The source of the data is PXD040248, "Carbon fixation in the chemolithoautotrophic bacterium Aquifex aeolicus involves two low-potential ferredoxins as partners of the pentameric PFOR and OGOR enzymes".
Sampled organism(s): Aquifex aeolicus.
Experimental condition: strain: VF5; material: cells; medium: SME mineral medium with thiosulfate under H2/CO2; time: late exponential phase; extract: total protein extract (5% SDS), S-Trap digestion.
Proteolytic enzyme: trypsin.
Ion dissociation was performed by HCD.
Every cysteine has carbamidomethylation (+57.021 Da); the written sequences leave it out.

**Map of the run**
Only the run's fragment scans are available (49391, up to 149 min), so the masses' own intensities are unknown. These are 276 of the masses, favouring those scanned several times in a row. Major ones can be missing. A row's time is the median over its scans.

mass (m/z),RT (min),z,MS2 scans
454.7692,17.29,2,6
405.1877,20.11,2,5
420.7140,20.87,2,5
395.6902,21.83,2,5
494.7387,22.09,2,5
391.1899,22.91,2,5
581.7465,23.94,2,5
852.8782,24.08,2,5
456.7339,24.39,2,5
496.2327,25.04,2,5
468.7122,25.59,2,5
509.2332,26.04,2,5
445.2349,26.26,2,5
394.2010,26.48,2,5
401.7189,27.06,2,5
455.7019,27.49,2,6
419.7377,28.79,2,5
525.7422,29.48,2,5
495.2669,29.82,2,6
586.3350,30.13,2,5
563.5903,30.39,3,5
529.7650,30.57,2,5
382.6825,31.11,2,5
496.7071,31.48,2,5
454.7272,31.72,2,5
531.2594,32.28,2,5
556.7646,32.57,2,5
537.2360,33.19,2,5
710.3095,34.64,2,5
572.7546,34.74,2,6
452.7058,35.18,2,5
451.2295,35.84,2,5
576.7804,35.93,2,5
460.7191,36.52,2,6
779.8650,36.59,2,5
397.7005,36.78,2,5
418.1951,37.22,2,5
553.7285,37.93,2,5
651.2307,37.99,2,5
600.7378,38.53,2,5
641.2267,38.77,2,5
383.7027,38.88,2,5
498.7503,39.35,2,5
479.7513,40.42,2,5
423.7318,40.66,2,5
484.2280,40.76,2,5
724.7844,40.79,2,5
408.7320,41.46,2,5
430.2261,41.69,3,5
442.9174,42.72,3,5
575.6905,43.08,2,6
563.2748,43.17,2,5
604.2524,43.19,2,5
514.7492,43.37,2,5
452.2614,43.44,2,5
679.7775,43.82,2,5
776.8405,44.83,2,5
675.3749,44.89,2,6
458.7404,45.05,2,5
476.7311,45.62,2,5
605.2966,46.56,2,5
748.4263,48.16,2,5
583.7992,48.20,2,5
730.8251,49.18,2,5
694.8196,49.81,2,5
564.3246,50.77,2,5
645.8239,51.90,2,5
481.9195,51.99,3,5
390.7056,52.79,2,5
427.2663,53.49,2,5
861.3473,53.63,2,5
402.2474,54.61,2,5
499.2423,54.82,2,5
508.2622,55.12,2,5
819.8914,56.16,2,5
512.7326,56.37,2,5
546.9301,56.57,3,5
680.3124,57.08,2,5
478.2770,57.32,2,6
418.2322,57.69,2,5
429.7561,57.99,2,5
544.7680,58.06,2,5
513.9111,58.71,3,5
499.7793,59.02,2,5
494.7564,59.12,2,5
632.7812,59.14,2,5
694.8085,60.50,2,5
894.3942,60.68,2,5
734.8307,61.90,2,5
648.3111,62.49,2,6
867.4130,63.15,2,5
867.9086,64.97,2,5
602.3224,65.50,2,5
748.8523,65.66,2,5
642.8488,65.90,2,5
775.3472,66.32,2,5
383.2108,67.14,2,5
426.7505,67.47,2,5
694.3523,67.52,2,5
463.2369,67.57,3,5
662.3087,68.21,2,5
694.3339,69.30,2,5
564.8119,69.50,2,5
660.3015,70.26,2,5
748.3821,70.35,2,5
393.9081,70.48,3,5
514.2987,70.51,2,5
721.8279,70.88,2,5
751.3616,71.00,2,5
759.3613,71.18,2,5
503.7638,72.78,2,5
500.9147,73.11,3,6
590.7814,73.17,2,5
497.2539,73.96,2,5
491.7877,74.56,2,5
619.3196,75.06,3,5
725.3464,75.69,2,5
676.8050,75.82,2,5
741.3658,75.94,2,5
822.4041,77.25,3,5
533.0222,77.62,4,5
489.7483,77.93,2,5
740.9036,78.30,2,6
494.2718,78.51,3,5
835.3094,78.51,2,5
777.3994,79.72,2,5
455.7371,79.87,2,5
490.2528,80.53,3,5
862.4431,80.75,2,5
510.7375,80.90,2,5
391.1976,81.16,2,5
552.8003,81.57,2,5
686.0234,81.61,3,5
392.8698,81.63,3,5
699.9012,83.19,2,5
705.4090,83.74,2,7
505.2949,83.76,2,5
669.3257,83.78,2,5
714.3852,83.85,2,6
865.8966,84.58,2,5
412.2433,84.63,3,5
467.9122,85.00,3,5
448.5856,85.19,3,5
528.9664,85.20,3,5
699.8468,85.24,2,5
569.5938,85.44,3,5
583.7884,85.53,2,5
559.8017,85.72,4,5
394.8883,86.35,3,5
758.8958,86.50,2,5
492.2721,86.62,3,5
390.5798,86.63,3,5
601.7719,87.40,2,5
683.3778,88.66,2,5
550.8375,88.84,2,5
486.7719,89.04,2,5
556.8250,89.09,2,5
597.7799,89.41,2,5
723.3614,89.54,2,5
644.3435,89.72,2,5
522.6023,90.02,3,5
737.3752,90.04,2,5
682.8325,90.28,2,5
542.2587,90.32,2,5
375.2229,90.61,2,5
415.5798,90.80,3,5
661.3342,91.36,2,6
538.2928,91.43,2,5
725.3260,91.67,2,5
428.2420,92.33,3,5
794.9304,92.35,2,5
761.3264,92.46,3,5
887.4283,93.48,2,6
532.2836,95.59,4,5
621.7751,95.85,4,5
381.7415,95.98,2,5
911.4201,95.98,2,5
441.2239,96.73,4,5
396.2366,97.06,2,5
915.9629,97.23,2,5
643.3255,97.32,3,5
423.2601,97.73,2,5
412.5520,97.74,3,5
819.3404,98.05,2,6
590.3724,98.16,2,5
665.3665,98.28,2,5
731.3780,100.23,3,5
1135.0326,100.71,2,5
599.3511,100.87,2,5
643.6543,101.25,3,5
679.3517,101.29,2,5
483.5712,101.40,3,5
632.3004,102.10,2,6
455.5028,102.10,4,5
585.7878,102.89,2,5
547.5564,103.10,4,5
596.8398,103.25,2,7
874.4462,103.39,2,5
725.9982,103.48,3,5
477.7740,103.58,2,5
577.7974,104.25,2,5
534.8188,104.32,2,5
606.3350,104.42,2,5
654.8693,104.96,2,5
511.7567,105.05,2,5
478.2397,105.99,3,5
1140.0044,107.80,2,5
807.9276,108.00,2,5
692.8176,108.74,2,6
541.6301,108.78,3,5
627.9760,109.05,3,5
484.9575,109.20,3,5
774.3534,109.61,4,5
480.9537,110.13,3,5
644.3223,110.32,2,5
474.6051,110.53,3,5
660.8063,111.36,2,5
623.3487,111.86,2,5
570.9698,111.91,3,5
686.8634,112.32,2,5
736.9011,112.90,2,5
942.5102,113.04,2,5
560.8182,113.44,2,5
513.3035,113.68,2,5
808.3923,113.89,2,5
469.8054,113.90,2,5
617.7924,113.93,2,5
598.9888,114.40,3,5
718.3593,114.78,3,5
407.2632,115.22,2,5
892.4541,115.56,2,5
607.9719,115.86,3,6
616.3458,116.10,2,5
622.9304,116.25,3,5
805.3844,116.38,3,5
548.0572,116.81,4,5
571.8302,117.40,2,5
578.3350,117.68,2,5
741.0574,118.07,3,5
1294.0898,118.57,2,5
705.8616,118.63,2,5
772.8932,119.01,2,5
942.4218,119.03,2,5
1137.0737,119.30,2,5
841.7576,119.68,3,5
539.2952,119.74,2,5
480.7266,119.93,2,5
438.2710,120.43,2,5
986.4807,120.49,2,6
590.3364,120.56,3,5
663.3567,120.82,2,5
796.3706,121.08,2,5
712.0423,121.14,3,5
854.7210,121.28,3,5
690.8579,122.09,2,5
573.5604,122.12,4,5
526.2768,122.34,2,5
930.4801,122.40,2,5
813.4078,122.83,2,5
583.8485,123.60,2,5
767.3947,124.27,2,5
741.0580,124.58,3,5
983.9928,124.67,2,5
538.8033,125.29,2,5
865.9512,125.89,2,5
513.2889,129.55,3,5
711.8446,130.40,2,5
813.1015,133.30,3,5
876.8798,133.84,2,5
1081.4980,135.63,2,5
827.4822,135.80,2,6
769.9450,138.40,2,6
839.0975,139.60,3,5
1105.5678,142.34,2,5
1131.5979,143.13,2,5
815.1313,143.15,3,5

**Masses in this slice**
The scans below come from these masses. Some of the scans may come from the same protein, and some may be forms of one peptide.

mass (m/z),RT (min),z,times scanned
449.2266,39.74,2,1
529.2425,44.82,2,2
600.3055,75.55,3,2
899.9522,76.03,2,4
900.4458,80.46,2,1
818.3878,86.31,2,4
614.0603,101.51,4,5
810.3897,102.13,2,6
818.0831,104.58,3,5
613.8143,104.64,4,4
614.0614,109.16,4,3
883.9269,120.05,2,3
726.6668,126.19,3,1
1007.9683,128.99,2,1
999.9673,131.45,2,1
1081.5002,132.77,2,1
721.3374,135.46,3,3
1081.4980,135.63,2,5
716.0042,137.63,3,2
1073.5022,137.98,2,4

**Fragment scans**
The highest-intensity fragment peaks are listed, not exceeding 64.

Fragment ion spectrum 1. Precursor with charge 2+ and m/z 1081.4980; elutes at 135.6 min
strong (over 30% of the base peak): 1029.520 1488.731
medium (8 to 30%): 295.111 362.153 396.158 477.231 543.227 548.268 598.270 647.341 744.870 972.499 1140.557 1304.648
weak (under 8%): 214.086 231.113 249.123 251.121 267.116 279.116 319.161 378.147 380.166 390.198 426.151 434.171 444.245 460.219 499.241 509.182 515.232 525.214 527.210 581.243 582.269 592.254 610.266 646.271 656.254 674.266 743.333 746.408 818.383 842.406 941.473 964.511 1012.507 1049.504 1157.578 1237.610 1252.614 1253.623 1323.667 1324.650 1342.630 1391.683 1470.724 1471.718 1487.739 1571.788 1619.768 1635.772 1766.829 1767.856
Possible identities:
  FTM[Oxidation]FMPSFQGPEVVASAGDK - secure
Source protein: Sulfide-quinone reductase (sqr, O67931)
Ions assigned: b2-H2O = 231.113, b2 = 249.123, FM-CO internal = 251.121, M[Oxidation]F-CO internal = 267.116, FM internal = 279.116, M[Oxidation]F internal = 295.111, y3 = 319.161, b3-H2O = 378.147, y4 = 390.198, b3 = 396.158, M[Oxidation]FM internal = 426.151, PSFQ internal = 460.219, y5 = 477.231, a4 = 515.232, b4-H2O = 525.214, b4 = 543.227, y6 = 548.268, b5-CH4SO = 610.266, a5 = 646.271, y7 = 647.341, b5-H2O = 656.254, b5 = 674.266, y15^2 = 744.870, y8 = 746.408, y10 = 972.499, y11 = 1029.520, precursor-CH4SO^2 = 1049.504, y12-NH3 = 1140.557, y12 = 1157.578, y13 = 1304.648, y14 = 1391.683, y15-H2O = 1470.724, y15-NH3 = 1471.718, y15 = 1488.731, y16 = 1619.768, y17 = 1766.829

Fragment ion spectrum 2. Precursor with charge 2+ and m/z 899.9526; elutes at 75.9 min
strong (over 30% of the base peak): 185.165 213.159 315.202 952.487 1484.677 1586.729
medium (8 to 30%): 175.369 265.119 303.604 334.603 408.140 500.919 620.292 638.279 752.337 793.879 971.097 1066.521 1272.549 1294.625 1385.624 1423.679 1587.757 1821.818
Possible identities:
  VIYEDLNGNTHEVPAK - secure
Source protein: Sulfide-quinone reductase (sqr, O67931)
Ions assigned: a2 = 185.165, b2 = 213.159, y3 = 315.202, YED internal = 408.140, b5 = 620.292, y14^2 = 793.879, y9 = 952.487, y10 = 1066.521, y12 = 1294.625, b12 = 1385.624, y13 = 1423.679, b13 = 1484.677, y14 = 1586.729

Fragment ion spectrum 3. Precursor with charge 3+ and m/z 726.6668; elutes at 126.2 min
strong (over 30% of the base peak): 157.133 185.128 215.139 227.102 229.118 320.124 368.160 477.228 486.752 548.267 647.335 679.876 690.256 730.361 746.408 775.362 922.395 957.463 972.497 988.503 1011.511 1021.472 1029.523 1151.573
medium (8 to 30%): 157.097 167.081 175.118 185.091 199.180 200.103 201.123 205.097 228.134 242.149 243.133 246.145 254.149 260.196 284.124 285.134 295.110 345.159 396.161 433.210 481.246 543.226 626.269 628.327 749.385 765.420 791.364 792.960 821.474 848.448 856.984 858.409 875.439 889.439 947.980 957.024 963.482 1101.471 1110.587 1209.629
Relative to scan 1, the neutral mass is about 16.00 Da heavier. The peaks in common include scan 1's b3, b4, y5, y6, y7, y8, y10 and y11. Shifted by that mass: scan 1's b5 to 690.256.
Possible identities:
  FTM[Oxidation]FM[Oxidation]PSFQGPEVVASAGDK - secure
Source protein: Sulfide-quinone reductase (sqr, O67931)
Ions assigned: GPE internal = 284.124, a3 = 368.160, b3 = 396.161, y5 = 477.228, y10^2 = 486.752, b4 = 543.226, y6 = 548.267, y7 = 647.335, b5 = 690.256, y8 = 746.408, y9-NH3 = 858.409, y9 = 875.439, y10 = 972.497, y11-H2O = 1011.511, y11 = 1029.523

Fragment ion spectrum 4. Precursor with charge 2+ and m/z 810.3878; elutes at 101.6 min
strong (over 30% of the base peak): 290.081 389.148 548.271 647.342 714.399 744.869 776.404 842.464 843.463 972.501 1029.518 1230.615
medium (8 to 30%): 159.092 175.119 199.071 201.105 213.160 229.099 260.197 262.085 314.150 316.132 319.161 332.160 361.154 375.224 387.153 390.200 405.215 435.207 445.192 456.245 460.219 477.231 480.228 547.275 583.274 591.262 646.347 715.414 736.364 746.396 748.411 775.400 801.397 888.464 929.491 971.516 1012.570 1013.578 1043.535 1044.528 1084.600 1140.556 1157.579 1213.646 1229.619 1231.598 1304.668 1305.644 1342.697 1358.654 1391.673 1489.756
Against scan 1, the neutral mass is about 542.22 Da lighter. Recurring here: that scan's y7, y8, y10, y11, y12, y13, y14 and y15^2.
Possible identities:
  MPSFQGPEVVASAGDK - secure
Source protein: Sulfide-quinone reductase (sqr, O67931)
Ions assigned: a2 = 201.105, b2 = 229.099, PSF-H2O internal = 314.150, b3 = 316.132, y3 = 319.161, PSF internal = 332.160, y4 = 390.200, b4-H2O = 445.192, PSFQ internal = 460.219, y5 = 477.231, y6 = 548.271, b5 = 591.262, y7 = 647.342, y15-NH3^2 = 736.364, y15^2 = 744.869, y8 = 746.396, precursor-H2O^2 = 801.397, y10 = 972.501, y11 = 1029.518, y12-NH3 = 1140.556, y12 = 1157.579, y13 = 1304.668, b14 = 1358.654, y14 = 1391.673

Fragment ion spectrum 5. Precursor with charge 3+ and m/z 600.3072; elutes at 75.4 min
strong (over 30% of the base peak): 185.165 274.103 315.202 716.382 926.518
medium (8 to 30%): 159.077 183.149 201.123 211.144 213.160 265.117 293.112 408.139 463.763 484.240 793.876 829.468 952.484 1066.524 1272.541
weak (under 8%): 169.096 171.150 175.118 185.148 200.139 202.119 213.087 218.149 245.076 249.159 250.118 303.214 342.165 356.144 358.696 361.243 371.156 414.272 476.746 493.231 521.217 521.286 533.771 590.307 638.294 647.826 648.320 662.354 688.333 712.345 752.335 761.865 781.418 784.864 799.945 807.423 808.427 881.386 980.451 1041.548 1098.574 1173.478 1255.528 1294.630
Same neutral mass as scan 2, in a different charge state and at about the same time. The peaks in common include scan 2's b2, y3, y9, y10, y12 and y14^2.
Possible identities:
  VIYEDLNGNTHEVPAK - probable
Source protein: Sulfide-quinone reductase (sqr, O67931)
Ions assigned: a2 = 185.165, y2-H2O = 200.139, y2-NH3 = 201.123, b2 = 213.160, y2 = 218.149, y3 = 315.202, YED internal = 408.139, y4 = 414.272, y9^2 = 476.746, y10^2 = 533.771, y11^2 = 590.307, y12^2 = 647.826, y6-H2O = 662.354, y13^2 = 712.345, y7 = 781.418, y14-H2O^2 = 784.864, y14^2 = 793.876, y9 = 952.484, y10 = 1066.524, y12 = 1294.630
Looks chimeric with: TGDPLPEETLK, 2+, precursor 600.31. Ions: b2 = 159.077, b3 = 274.103, y3 = 361.243, b4 = 371.156, b5 = 484.240, y6 = 716.382, y7 = 829.468, y8 = 926.518, y9 = 1041.548, y10 = 1098.574

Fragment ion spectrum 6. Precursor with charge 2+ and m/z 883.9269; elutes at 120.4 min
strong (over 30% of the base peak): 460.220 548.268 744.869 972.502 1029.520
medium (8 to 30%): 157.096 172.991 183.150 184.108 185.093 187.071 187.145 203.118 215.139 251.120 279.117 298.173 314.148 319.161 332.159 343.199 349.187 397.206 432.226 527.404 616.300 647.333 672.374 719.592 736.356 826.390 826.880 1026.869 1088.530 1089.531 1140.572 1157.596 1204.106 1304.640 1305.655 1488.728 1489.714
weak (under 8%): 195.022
Against scan 4, this peptide measures about 147.08 Da heavier. The peaks in common include that scan's y3, y6, y7, y10, y11, y12, y13 and y15^2.
Possible identities:
  FMPSFQGPEVVASAGDK - secure
Source protein: Sulfide-quinone reductase (sqr, O67931)
Ions assigned: PS-CO internal = 157.096, PS internal = 185.093, a2 = 251.120, b2 = 279.117, PSF-H2O internal = 314.148, y3 = 319.161, PSF internal = 332.159, PSFQ internal = 460.220, y6 = 548.268, y7 = 647.333, y15-NH3^2 = 736.356, y15^2 = 744.869, y10 = 972.502, y11 = 1029.520, y12 = 1157.596, y13 = 1304.640, y13 iso1 = 1305.655, y15 = 1488.728

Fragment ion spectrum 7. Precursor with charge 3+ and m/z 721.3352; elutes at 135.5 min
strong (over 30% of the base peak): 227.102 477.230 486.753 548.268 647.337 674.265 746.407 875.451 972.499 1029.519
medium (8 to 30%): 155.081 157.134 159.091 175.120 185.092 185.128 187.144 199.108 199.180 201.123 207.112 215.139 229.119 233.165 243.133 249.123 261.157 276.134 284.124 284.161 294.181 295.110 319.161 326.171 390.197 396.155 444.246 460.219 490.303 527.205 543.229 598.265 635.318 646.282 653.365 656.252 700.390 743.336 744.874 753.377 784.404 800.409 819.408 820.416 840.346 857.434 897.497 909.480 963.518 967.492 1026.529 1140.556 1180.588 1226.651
Same neutral mass as scan 1, in a different charge state and at about the same time. Shared peaks include scan 1's y4, y5, y6, y7, y8, y10, y11 and y15^2.
Possible identities:
  FTM[Oxidation]FMPSFQGPEVVASAGDK - probable
Source protein: Sulfide-quinone reductase (sqr, O67931)
Ions assigned: GP internal = 155.081, PS internal = 185.092, PE-CO internal = 199.108, EV-CO internal = 201.123, PE internal = 227.102, EV internal = 229.119, b2 = 249.123, FQ internal = 276.134, GPE internal = 284.124, M[Oxidation]F internal = 295.110, y3 = 319.161, PEV internal = 326.171, y4 = 390.197, b3 = 396.155, PSFQ internal = 460.219, y5 = 477.230, y10^2 = 486.753, b4 = 543.229, y6 = 548.268, y7 = 647.337, b5-H2O = 656.252, b5 = 674.265, y15^2 = 744.874, y8 = 746.407, b7-H2O = 840.346, y9-H2O = 857.434, y9 = 875.451, y10 = 972.499, y11 = 1029.519, y12-NH3 = 1140.556

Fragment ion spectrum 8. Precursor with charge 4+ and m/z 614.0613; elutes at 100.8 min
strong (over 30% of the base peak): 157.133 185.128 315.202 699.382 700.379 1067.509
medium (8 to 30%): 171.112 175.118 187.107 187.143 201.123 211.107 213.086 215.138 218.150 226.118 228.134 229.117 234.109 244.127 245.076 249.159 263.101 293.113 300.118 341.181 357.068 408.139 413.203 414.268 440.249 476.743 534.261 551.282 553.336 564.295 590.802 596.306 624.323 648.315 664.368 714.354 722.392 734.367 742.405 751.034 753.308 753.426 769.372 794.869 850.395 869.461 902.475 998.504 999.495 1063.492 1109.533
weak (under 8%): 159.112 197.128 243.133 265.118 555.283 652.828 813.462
Compared with scan 5, the neutral mass is about 654.32 Da heavier. The peaks in common include scan 5's y2, y3, y4 and y9^2.
Possible identities:
  AIEPDKVIYEDLN[Deamidated]GNTHEVPAK - probable
Source protein: Sulfide-quinone reductase (sqr, O67931)
Ions assigned: a2 = 157.133, b2 = 185.128, y2-NH3 = 201.123, y2 = 218.150, y3 = 315.202, PDK internal = 341.181, YED internal = 408.139, y4 = 414.268, PDKV internal = 440.249, y9^2 = 476.743, y10^2 = 534.261, PDKVI internal = 553.336, y11^2 = 590.802, y12^2 = 648.315, y10 = 1067.509, b20-H2O^2 = 1109.533

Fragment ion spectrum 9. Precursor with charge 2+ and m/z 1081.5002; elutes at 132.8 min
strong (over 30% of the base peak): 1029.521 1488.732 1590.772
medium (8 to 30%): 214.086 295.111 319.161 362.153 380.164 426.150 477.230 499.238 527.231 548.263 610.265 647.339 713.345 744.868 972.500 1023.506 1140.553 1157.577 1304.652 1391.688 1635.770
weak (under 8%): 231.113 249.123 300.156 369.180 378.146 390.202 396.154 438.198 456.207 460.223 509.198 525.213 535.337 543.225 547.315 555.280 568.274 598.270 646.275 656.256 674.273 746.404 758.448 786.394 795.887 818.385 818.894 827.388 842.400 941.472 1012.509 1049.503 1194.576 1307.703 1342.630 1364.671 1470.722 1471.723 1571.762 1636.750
The same neutral mass as scan 7, in a different charge state, but 3 min earlier. A modification may sit on another residue here, which would move the fragments between the two sites. Recurring here: scan 7's y4, y5, y6, y7, y8, y10, y11 and y15^2.
Possible identities:
  FTMFM[Oxidation]PSFQGPEVVASAGDK - secure
Source protein: Sulfide-quinone reductase (sqr, O67931)
Ions assigned: b2-H2O = 231.113, b2 = 249.123, FM[Oxidation] internal = 295.111, y3 = 319.161, b3-H2O = 362.153, b3 = 380.164, y4 = 390.202, MFM[Oxidation] internal = 426.150, y5 = 477.230, a4 = 499.238, b4 = 527.231, y6 = 548.263, b5-CH4SO = 610.265, a5 = 646.275, y7 = 647.339, b5-H2O = 656.256, b5 = 674.273, y15^2 = 744.868, y8 = 746.404, y16-CH4SO^2 = 786.394, y16^2 = 818.385, y16^2 iso1 = 818.894, y10 = 972.500, y11 = 1029.521, precursor-CH4SO^2 = 1049.503, y12-NH3 = 1140.553, y12 = 1157.577, y13 = 1304.652, y14 = 1391.688, y15-H2O = 1470.722, y15-NH3 = 1471.723, y15 = 1488.732, y16-CH4SO = 1571.762, y16 = 1635.770
Looks chimeric with: EAVSSVPEGLGNPVNPFMYR, 2+, precursor 1082.03. Ions: b3 = 300.156, y5 = 713.345, y6 = 827.388, y8 = 1023.506, y10 = 1194.576, y12 = 1364.671, y14 = 1590.772

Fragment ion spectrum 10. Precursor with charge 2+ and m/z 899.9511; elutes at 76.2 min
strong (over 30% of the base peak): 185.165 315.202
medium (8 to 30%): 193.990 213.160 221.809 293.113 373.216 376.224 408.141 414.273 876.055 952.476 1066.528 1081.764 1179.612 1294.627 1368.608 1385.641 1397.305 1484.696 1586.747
The same precursor as scan 2 and at about the same time. Recurring here: that scan's b2, b12, b13, y3, y9, y10, y12 and y14.
Possible identities:
  VIYEDLNGNTHEVPAK - secure
Source protein: Sulfide-quinone reductase (sqr, O67931)
Ions assigned: a2 = 185.165, b2 = 213.160, YE internal = 293.113, y3 = 315.202, b3 = 376.224, YED internal = 408.141, y4 = 414.273, y9 = 952.476, y10 = 1066.528, y11 = 1179.612, y12 = 1294.627, b12-NH3 = 1368.608, b12 = 1385.641, b13 = 1484.696, y14 = 1586.747

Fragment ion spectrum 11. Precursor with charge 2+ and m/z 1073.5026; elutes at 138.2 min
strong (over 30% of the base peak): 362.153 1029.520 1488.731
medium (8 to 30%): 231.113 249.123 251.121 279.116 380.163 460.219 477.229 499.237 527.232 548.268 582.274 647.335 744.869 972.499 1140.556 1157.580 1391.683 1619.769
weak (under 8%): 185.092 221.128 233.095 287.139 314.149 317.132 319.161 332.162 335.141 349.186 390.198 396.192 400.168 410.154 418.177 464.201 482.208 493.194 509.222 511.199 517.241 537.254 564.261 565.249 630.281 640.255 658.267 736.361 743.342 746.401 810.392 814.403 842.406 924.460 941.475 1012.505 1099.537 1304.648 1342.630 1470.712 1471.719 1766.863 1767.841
Compared with scan 1, the neutral mass is about 15.99 Da lighter. Recurring here: scan 1's y10, y11, y12, y13, y14, y15, y15^2 and y16. Shifted by that mass: that scan's b3 to 380.163, b4 to 527.232, b5 to 658.267.
Possible identities:
  FTMFMPSFQGPEVVASAGDK - secure
Source protein: Sulfide-quinone reductase (sqr, O67931)
Ions assigned: PS internal = 185.092, a2 = 221.128, b2-H2O = 231.113, TM internal = 233.095, b2 = 249.123, MF-CO internal = 251.121, MF internal = 279.116, PSF-H2O internal = 314.149, y3 = 319.161, PSF internal = 332.162, b3-H2O = 362.153, b3 = 380.163, y4 = 390.198, MFM internal = 410.154, PSFQ internal = 460.219, y5 = 477.229, a4 = 499.237, b4-H2O = 509.222, PSFQG internal = 517.241, b4 = 527.232, y6 = 548.268, a5 = 630.281, b5-H2O = 640.255, y7 = 647.335, b5 = 658.267, y15-NH3^2 = 736.361, y15^2 = 744.869, y8 = 746.401, y16^2 = 810.392, y10 = 972.499, y11 = 1029.520, y12-NH3 = 1140.556, y12 = 1157.580, y13 = 1304.648, y14 = 1391.683, y15-H2O = 1470.712, y15-H2O iso1 = 1471.719, y15 = 1488.731, y16 = 1619.769

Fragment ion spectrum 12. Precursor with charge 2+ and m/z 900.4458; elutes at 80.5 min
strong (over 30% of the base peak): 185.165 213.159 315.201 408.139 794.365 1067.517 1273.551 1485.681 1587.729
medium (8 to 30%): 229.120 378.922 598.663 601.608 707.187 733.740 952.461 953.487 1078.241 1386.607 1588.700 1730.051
Relative to scan 5, the neutral mass is about 0.98 Da heavier. Recurring here: scan 5's b2 and y3. Shifted by that mass, divided by the ion's charge: scan 5's y10 to 1067.517, y14^2 to 794.365.
Possible identities:
  VIYEDLN[Deamidated]GNTHEVPAK - uncertain
  VIYEDLNGN[Deamidated]THEVPAK - outside chance
Source protein: Sulfide-quinone reductase (sqr, O67931), if the peptide is right
Ions assigned (best match): a2 = 185.165, b2 = 213.159, y3 = 315.201, YED internal = 408.139, y14^2 = 794.365, y10 = 1067.517, b12 = 1386.607, b13 = 1485.681, y14 = 1587.729

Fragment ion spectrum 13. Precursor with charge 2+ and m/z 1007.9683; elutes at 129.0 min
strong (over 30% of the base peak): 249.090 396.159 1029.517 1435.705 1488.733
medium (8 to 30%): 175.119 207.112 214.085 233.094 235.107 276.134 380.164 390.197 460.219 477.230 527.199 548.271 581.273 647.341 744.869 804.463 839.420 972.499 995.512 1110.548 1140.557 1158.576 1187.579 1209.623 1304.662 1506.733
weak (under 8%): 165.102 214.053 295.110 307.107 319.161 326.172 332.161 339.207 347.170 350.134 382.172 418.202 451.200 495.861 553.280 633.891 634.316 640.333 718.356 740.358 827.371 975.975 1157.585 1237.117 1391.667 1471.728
Against scan 1, the neutral mass is about 147.06 Da lighter. Recurring here: scan 1's y7, y10, y11, y12, y13, y14, y15 and y15^2. Shifted by that mass: scan 1's b4 to 396.159 (b3 here), b5 to 527.199 (b4 here).
Possible identities:
  TM[Oxidation]FMPSFQGPEVVASAGDK - probable
  TMFM[Oxidation]PSFQGPEVVASAGDK - outside chance
Source protein: Sulfide-quinone reductase (sqr, O67931)
Ions assigned (best match): SF-CO internal = 207.112, SF internal = 235.107, b2 = 249.090, FQ internal = 276.134, M[Oxidation]F internal = 295.110, y3 = 319.161, PEV internal = 326.172, b3-CH4SO = 332.161, y4 = 390.197, b3 = 396.159, PSFQ internal = 460.219, y5 = 477.230, b4 = 527.199, y6 = 548.271, y7 = 647.341, y15^2 = 744.869, y10 = 972.499, y11 = 1029.517, y12-NH3 = 1140.557, y12 = 1157.585, y13 = 1304.662, y14 = 1391.667, y15 = 1488.733

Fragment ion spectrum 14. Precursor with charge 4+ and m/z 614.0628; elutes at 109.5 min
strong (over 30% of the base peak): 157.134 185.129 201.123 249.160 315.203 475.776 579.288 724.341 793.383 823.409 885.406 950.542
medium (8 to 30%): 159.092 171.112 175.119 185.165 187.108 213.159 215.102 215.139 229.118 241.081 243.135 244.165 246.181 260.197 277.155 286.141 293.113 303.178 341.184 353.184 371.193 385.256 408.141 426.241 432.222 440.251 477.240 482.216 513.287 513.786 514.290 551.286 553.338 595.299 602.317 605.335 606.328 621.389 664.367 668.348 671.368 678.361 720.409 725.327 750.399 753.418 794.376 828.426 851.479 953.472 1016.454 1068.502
Possible identities: unknown

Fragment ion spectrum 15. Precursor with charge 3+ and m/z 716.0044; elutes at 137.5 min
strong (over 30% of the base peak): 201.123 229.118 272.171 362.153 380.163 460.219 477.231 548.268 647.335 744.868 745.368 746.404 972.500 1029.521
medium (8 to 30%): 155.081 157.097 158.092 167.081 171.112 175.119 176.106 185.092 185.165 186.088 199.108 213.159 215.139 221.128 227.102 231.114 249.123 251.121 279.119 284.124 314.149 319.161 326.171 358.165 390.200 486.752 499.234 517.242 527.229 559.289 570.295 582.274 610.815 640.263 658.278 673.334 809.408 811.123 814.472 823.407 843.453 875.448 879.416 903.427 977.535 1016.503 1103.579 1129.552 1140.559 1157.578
Same neutral mass as scan 11, in a different charge state. Recurring here: that scan's y5, y6, y7, y8, y10, y11, y12 and y15^2.
Possible identities:
  FTMFMPSFQGPEVVASAGDK - secure
Source protein: Sulfide-quinone reductase (sqr, O67931)
Ions assigned: GP internal = 155.081, PS-CO internal = 157.097, QG-CO internal = 158.092, PS-H2O internal = 167.081, VA internal = 171.112, PS internal = 185.092, QG internal = 186.088, PE-CO internal = 199.108, EV-CO internal = 201.123, a2 = 221.128, PE internal = 227.102, EV internal = 229.118, b2-H2O = 231.114, b2 = 249.123, MF-CO internal = 251.121, MF internal = 279.119, GPE internal = 284.124, y3 = 319.161, PEV internal = 326.171, b3-H2O = 362.153, b3 = 380.163, y4 = 390.200, PSFQ internal = 460.219, y5 = 477.231, y10^2 = 486.752, a4 = 499.234, PSFQG internal = 517.242, b4 = 527.229, y6 = 548.268, b5-H2O = 640.263, y7 = 647.335, b5 = 658.278, y15^2 = 744.868, y15^2 iso1 = 745.368, y8 = 746.404, y9 = 875.448, y10 = 972.500, y11 = 1029.521, y12-NH3 = 1140.559, y12 = 1157.578

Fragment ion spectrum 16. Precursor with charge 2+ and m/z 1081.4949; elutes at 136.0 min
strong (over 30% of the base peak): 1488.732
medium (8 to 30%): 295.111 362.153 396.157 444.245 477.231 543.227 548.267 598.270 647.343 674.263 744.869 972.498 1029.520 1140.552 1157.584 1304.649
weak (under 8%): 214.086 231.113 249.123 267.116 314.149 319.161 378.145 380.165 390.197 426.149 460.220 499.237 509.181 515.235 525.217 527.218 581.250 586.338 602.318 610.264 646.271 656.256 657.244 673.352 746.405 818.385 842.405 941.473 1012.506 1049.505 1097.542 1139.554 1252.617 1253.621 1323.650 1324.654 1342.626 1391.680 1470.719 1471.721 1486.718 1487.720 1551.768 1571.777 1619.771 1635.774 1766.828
The same precursor as scan 1 and at about the same time. Shared peaks include scan 1's y11, y12, y13, y14, y15, y15^2, y16 and y17.
Possible identities:
  FTM[Oxidation]FMPSFQGPEVVASAGDK - secure
Source protein: Sulfide-quinone reductase (sqr, O67931)
Ions assigned: b2-H2O = 231.113, b2 = 249.123, M[Oxidation]F-CO internal = 267.116, M[Oxidation]F internal = 295.111, y3 = 319.161, b3-H2O = 378.145, y4 = 390.197, b3 = 396.157, M[Oxidation]FM internal = 426.149, PSFQ internal = 460.220, y5 = 477.231, a4 = 515.235, b4-H2O = 525.217, b4 = 543.227, y6 = 548.267, a5 = 646.271, b5-H2O = 656.256, b5 = 674.263, y15^2 = 744.869, y8 = 746.405, y10 = 972.498, y11 = 1029.520, precursor-CH4SO^2 = 1049.505, y12-NH3 = 1140.552, y12 = 1157.584, y13 = 1304.649, y14 = 1391.680, y15-H2O = 1470.719, y15-H2O iso1 = 1471.721, y15 = 1488.732, y16 = 1619.771, y17 = 1766.828

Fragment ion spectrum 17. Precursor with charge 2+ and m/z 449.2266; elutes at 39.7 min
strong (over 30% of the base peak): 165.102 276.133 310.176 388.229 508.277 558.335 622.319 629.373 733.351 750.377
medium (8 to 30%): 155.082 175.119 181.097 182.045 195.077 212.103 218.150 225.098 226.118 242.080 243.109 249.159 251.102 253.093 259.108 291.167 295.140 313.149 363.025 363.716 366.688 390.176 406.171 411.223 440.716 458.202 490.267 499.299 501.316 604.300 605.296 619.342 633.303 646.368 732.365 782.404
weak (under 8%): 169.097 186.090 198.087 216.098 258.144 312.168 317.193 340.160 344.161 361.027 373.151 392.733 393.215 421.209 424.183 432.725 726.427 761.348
Possible identities:
  FQNPTYK - secure
Source protein: Sulfide-quinone reductase (sqr, O67931)
Ions assigned: NP internal = 212.103, QN internal = 243.109, b2-NH3 = 259.108, b2 = 276.133, NPT-H2O internal = 295.140, y2 = 310.176, NPT internal = 313.149, QNP internal = 340.160, y6-H2O^2 = 366.688, b3-NH3 = 373.151, b3 = 390.176, y3-H2O = 393.215, y3 = 411.223, precursor-NH3^2 = 440.716, y4-H2O = 490.267, y4 = 508.277, y5-NH3 = 605.296, y5 = 622.319, y6-H2O = 732.365, y6-NH3 = 733.351, y6 = 750.377

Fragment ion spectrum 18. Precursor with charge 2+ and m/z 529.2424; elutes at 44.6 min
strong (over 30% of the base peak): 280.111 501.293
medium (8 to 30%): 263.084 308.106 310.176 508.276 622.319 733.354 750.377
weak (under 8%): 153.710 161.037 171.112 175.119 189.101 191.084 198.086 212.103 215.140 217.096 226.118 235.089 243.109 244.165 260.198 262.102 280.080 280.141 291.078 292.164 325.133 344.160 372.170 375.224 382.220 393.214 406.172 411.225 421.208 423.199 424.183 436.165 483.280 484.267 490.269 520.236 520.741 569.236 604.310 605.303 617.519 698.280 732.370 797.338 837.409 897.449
Against scan 17, the neutral mass is about 160.03 Da heavier. Shared peaks include that scan's y2, y3, y4, y5 and y6. Shifted by that mass: scan 17's b2 to 436.165 (b3 here).
Possible identities:
  CFQNPTYK - secure
Source protein: Sulfide-quinone reductase (sqr, O67931)
Ions assigned: NP internal = 212.103, QN internal = 243.109, a2 = 280.111, y2-H2O = 292.164, b2 = 308.106, y2 = 310.176, y3-H2O = 393.214, y3 = 411.225, b3 = 436.165, y4-H2O = 490.269, y4 = 508.276, precursor-H2O^2 = 520.236, precursor-H2O^2 iso1 = 520.741, y5-H2O = 604.310, y5 = 622.319, y6-H2O = 732.370, y6-NH3 = 733.354, y6 = 750.377, y7 = 897.449

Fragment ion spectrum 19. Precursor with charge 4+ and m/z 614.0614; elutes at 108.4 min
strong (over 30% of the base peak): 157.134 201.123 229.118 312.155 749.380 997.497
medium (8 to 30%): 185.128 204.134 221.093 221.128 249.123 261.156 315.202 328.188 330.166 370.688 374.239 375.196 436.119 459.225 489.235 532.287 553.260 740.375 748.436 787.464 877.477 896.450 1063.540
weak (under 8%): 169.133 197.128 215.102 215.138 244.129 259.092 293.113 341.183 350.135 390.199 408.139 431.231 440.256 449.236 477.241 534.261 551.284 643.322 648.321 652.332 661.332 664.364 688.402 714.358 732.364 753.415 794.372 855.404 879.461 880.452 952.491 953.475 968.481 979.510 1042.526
Same precursor as scan 8, but 8 min later. A modification may sit on another residue here, which would move the fragments between the two sites. The peaks in common include that scan's b2, y3, y10^2 and y12^2.
Possible identities:
  AIEPDKVIYEDLNGN[Deamidated]THEVPAK - favoured
Source protein: Sulfide-quinone reductase (sqr, O67931), if the peptide is right
Ions assigned: a2 = 157.134, b2 = 185.128, y2-NH3 = 201.123, y3 = 315.202, PDK internal = 341.183, YED internal = 408.139, y9^2 = 477.241, y10^2 = 534.261, y17^3 = 643.322, y12^2 = 648.321, b7 = 753.415, y14^2 = 794.372, y8 = 896.450, y9 = 953.475

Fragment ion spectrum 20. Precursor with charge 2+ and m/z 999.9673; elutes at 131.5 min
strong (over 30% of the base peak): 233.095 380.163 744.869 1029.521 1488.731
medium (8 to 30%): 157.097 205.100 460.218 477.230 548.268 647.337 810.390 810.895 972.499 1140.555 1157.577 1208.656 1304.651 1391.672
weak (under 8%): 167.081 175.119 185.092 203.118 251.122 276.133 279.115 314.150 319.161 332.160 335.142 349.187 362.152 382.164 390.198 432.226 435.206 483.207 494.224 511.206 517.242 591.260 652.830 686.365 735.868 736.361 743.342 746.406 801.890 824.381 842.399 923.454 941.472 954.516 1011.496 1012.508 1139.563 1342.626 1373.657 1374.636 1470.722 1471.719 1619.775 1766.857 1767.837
Compared with scan 13, the neutral mass is about 16.00 Da lighter. Recurring here: that scan's y7, y10, y11, y12, y13, y14, y15 and y15^2. Moved by the same mass: scan 13's b2 to 233.095, b3 to 380.163, b4 to 511.206.
Possible identities:
  TMFMPSFQGPEVVASAGDK - secure
Source protein: Sulfide-quinone reductase (sqr, O67931)
Ions assigned: PS-CO internal = 157.097, PS-H2O internal = 167.081, PS internal = 185.092, a2 = 205.100, b2 = 233.095, MF-CO internal = 251.122, FQ internal = 276.133, MF internal = 279.115, PSF-H2O internal = 314.150, y3 = 319.161, PSF internal = 332.160, b3-H2O = 362.152, b3 = 380.163, y4 = 390.198, PSFQ internal = 460.218, y5 = 477.230, a4 = 483.207, b4 = 511.206, PSFQG internal = 517.242, y6 = 548.268, y7 = 647.337, y13^2 = 652.830, y15-H2O^2 = 735.868, y15-NH3^2 = 736.361, y15^2 = 744.869, y8 = 746.406, y16^2 = 810.390, y16^2 iso1 = 810.895, y10 = 972.499, y11 = 1029.521, y12-H2O = 1139.563, y12-NH3 = 1140.555, y12 = 1157.577, y13 = 1304.651, y14-H2O = 1373.657, y14 = 1391.672, y15-H2O = 1470.722, y15-NH3 = 1471.719, y15 = 1488.731, y16 = 1619.775, y17 = 1766.857

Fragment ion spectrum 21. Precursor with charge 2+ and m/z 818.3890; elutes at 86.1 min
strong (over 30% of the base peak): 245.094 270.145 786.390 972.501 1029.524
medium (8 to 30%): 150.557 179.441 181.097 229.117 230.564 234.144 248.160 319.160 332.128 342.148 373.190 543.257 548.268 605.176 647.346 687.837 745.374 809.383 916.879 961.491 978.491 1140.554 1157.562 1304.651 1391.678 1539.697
Against scan 4, this peptide measures about 16.00 Da heavier. Shared peaks include that scan's y3, y6, y7, y10, y11, y13 and y14. Shifted by that mass: that scan's b2 to 245.094, b3 to 332.128.
Possible identities:
  M[Oxidation]PSFQGPEVVASAGDK - secure
Source protein: Sulfide-quinone reductase (sqr, O67931)
Ions assigned: b2-CH4SO = 181.097, EV internal = 229.117, b2 = 245.094, y3 = 319.160, b3 = 332.128, b5-CH4SO = 543.257, y6 = 548.268, y7 = 647.346, y14-NH3^2 = 687.837, precursor-CH4SO^2 = 786.390, precursor-H2O^2 = 809.383, y10 = 972.501, y11 = 1029.524, y12-NH3 = 1140.554, y13 = 1304.651, y14 = 1391.678

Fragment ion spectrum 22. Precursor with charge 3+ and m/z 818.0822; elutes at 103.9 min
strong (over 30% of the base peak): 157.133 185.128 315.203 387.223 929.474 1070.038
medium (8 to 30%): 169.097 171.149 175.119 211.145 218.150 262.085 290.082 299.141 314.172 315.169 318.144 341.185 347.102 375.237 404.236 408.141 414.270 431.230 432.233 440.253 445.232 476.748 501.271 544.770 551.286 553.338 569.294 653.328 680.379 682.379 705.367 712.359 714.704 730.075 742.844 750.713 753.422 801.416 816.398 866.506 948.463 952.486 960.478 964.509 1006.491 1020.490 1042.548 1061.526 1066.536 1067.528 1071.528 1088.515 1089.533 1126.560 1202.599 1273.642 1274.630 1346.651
Compared with scan 8, this peptide measures about 0.99 Da lighter. The peaks in common include that scan's b2, y2, y3, y4 and y9^2. Moved by the same mass: that scan's y10 to 1066.536.
Possible identities:
  AIEPDKVIYEDLNGNTHEVPAK - secure
Source protein: Sulfide-quinone reductase (sqr, O67931)
Ions assigned: a2 = 157.133, b2 = 185.128, y2 = 218.150, b3 = 314.172, y3 = 315.203, PDK internal = 341.185, YED internal = 408.141, y4 = 414.270, PDKV internal = 440.253, y9^2 = 476.748, PDKVI internal = 553.338, y6 = 680.379, b7 = 753.422, b8 = 866.506, y9 = 952.486, y19-NH3^2 = 1061.526, y10 = 1066.536, y19^2 = 1070.038, b11 = 1273.642

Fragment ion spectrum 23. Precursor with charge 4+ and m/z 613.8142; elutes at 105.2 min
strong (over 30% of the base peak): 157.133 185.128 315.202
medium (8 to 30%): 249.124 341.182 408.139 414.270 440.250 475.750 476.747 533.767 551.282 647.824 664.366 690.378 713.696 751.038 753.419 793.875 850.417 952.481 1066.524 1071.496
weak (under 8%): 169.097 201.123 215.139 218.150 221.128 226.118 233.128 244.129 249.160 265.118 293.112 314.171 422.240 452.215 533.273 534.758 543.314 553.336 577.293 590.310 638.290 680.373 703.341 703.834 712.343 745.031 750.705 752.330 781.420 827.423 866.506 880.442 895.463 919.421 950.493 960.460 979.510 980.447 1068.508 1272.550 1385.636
Same neutral mass as scan 22, in a different charge state. Shared peaks include that scan's b8, y2, y3, y4, y6, y9, y9^2 and y10.
Possible identities:
  AIEPDKVIYEDLNGNTHEVPAK - secure
Source protein: Sulfide-quinone reductase (sqr, O67931)
Ions assigned: a2 = 157.133, PA internal = 169.097, b2 = 185.128, y2-NH3 = 201.123, y2 = 218.150, DK internal = 244.129, YE-CO internal = 265.118, YE internal = 293.112, b3 = 314.171, y3 = 315.202, PDK internal = 341.182, YED internal = 408.139, y4 = 414.270, PDKV internal = 440.250, y9^2 = 476.747, y10^2 = 533.767, y5 = 543.314, PDKVI internal = 553.336, y11^2 = 590.310, y12^2 = 647.824, y6 = 680.373, y13-H2O^2 = 703.341, y13-NH3^2 = 703.834, y13^2 = 712.343, y19^3 = 713.696, b7 = 753.419, y7 = 781.420, y14^2 = 793.875, y15^2 = 850.417, b8 = 866.506, y8 = 895.463, y9 = 952.481, y10 = 1066.524

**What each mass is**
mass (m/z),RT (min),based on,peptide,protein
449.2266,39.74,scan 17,FQNPTYK,sqr
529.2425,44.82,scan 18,CFQNPTYK,sqr
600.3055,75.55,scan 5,VIYEDLNGNTHEVPAK,sqr
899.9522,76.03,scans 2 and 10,VIYEDLNGNTHEVPAK,sqr
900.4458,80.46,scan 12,VIYEDLN[Deamidated]GNTHEVPAK (uncertain),"sqr, if the peptide is right"
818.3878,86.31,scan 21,M[Oxidation]PSFQGPEVVASAGDK,sqr
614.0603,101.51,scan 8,AIEPDKVIYEDLN[Deamidated]GNTHEVPAK,sqr
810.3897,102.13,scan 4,MPSFQGPEVVASAGDK,sqr
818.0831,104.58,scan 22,AIEPDKVIYEDLNGNTHEVPAK,sqr
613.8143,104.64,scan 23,AIEPDKVIYEDLNGNTHEVPAK,sqr
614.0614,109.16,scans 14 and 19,AIEPDKVIYEDLNGN[Deamidated]THEVPAK (uncertain),"sqr, if the peptide is right"
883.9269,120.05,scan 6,FMPSFQGPEVVASAGDK,sqr
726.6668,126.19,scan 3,FTM[Oxidation]FM[Oxidation]PSFQGPEVVASAGDK,sqr
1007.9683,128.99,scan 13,TM[Oxidation]FMPSFQGPEVVASAGDK (site uncertain),sqr
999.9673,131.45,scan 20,TMFMPSFQGPEVVASAGDK,sqr
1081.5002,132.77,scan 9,FTMFM[Oxidation]PSFQGPEVVASAGDK,sqr
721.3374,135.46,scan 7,FTM[Oxidation]FMPSFQGPEVVASAGDK,sqr
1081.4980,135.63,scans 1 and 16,FTM[Oxidation]FMPSFQGPEVVASAGDK,sqr
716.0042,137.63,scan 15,FTMFMPSFQGPEVVASAGDK,sqr
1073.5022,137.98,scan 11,FTMFMPSFQGPEVVASAGDK,sqr

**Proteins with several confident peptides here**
- Scans 1, 2, 3, 4, 5, 6, 7, 8, 9, 10, 11, 13, 15, 16, 17, 18, 20, 21, 22 and 23: 8 peptides of Sulfide-quinone reductase (sqr, O67931). These scans cover residues 225-266 and 280-287 of its 430 residues. Scans 12 and 19 may belong here too.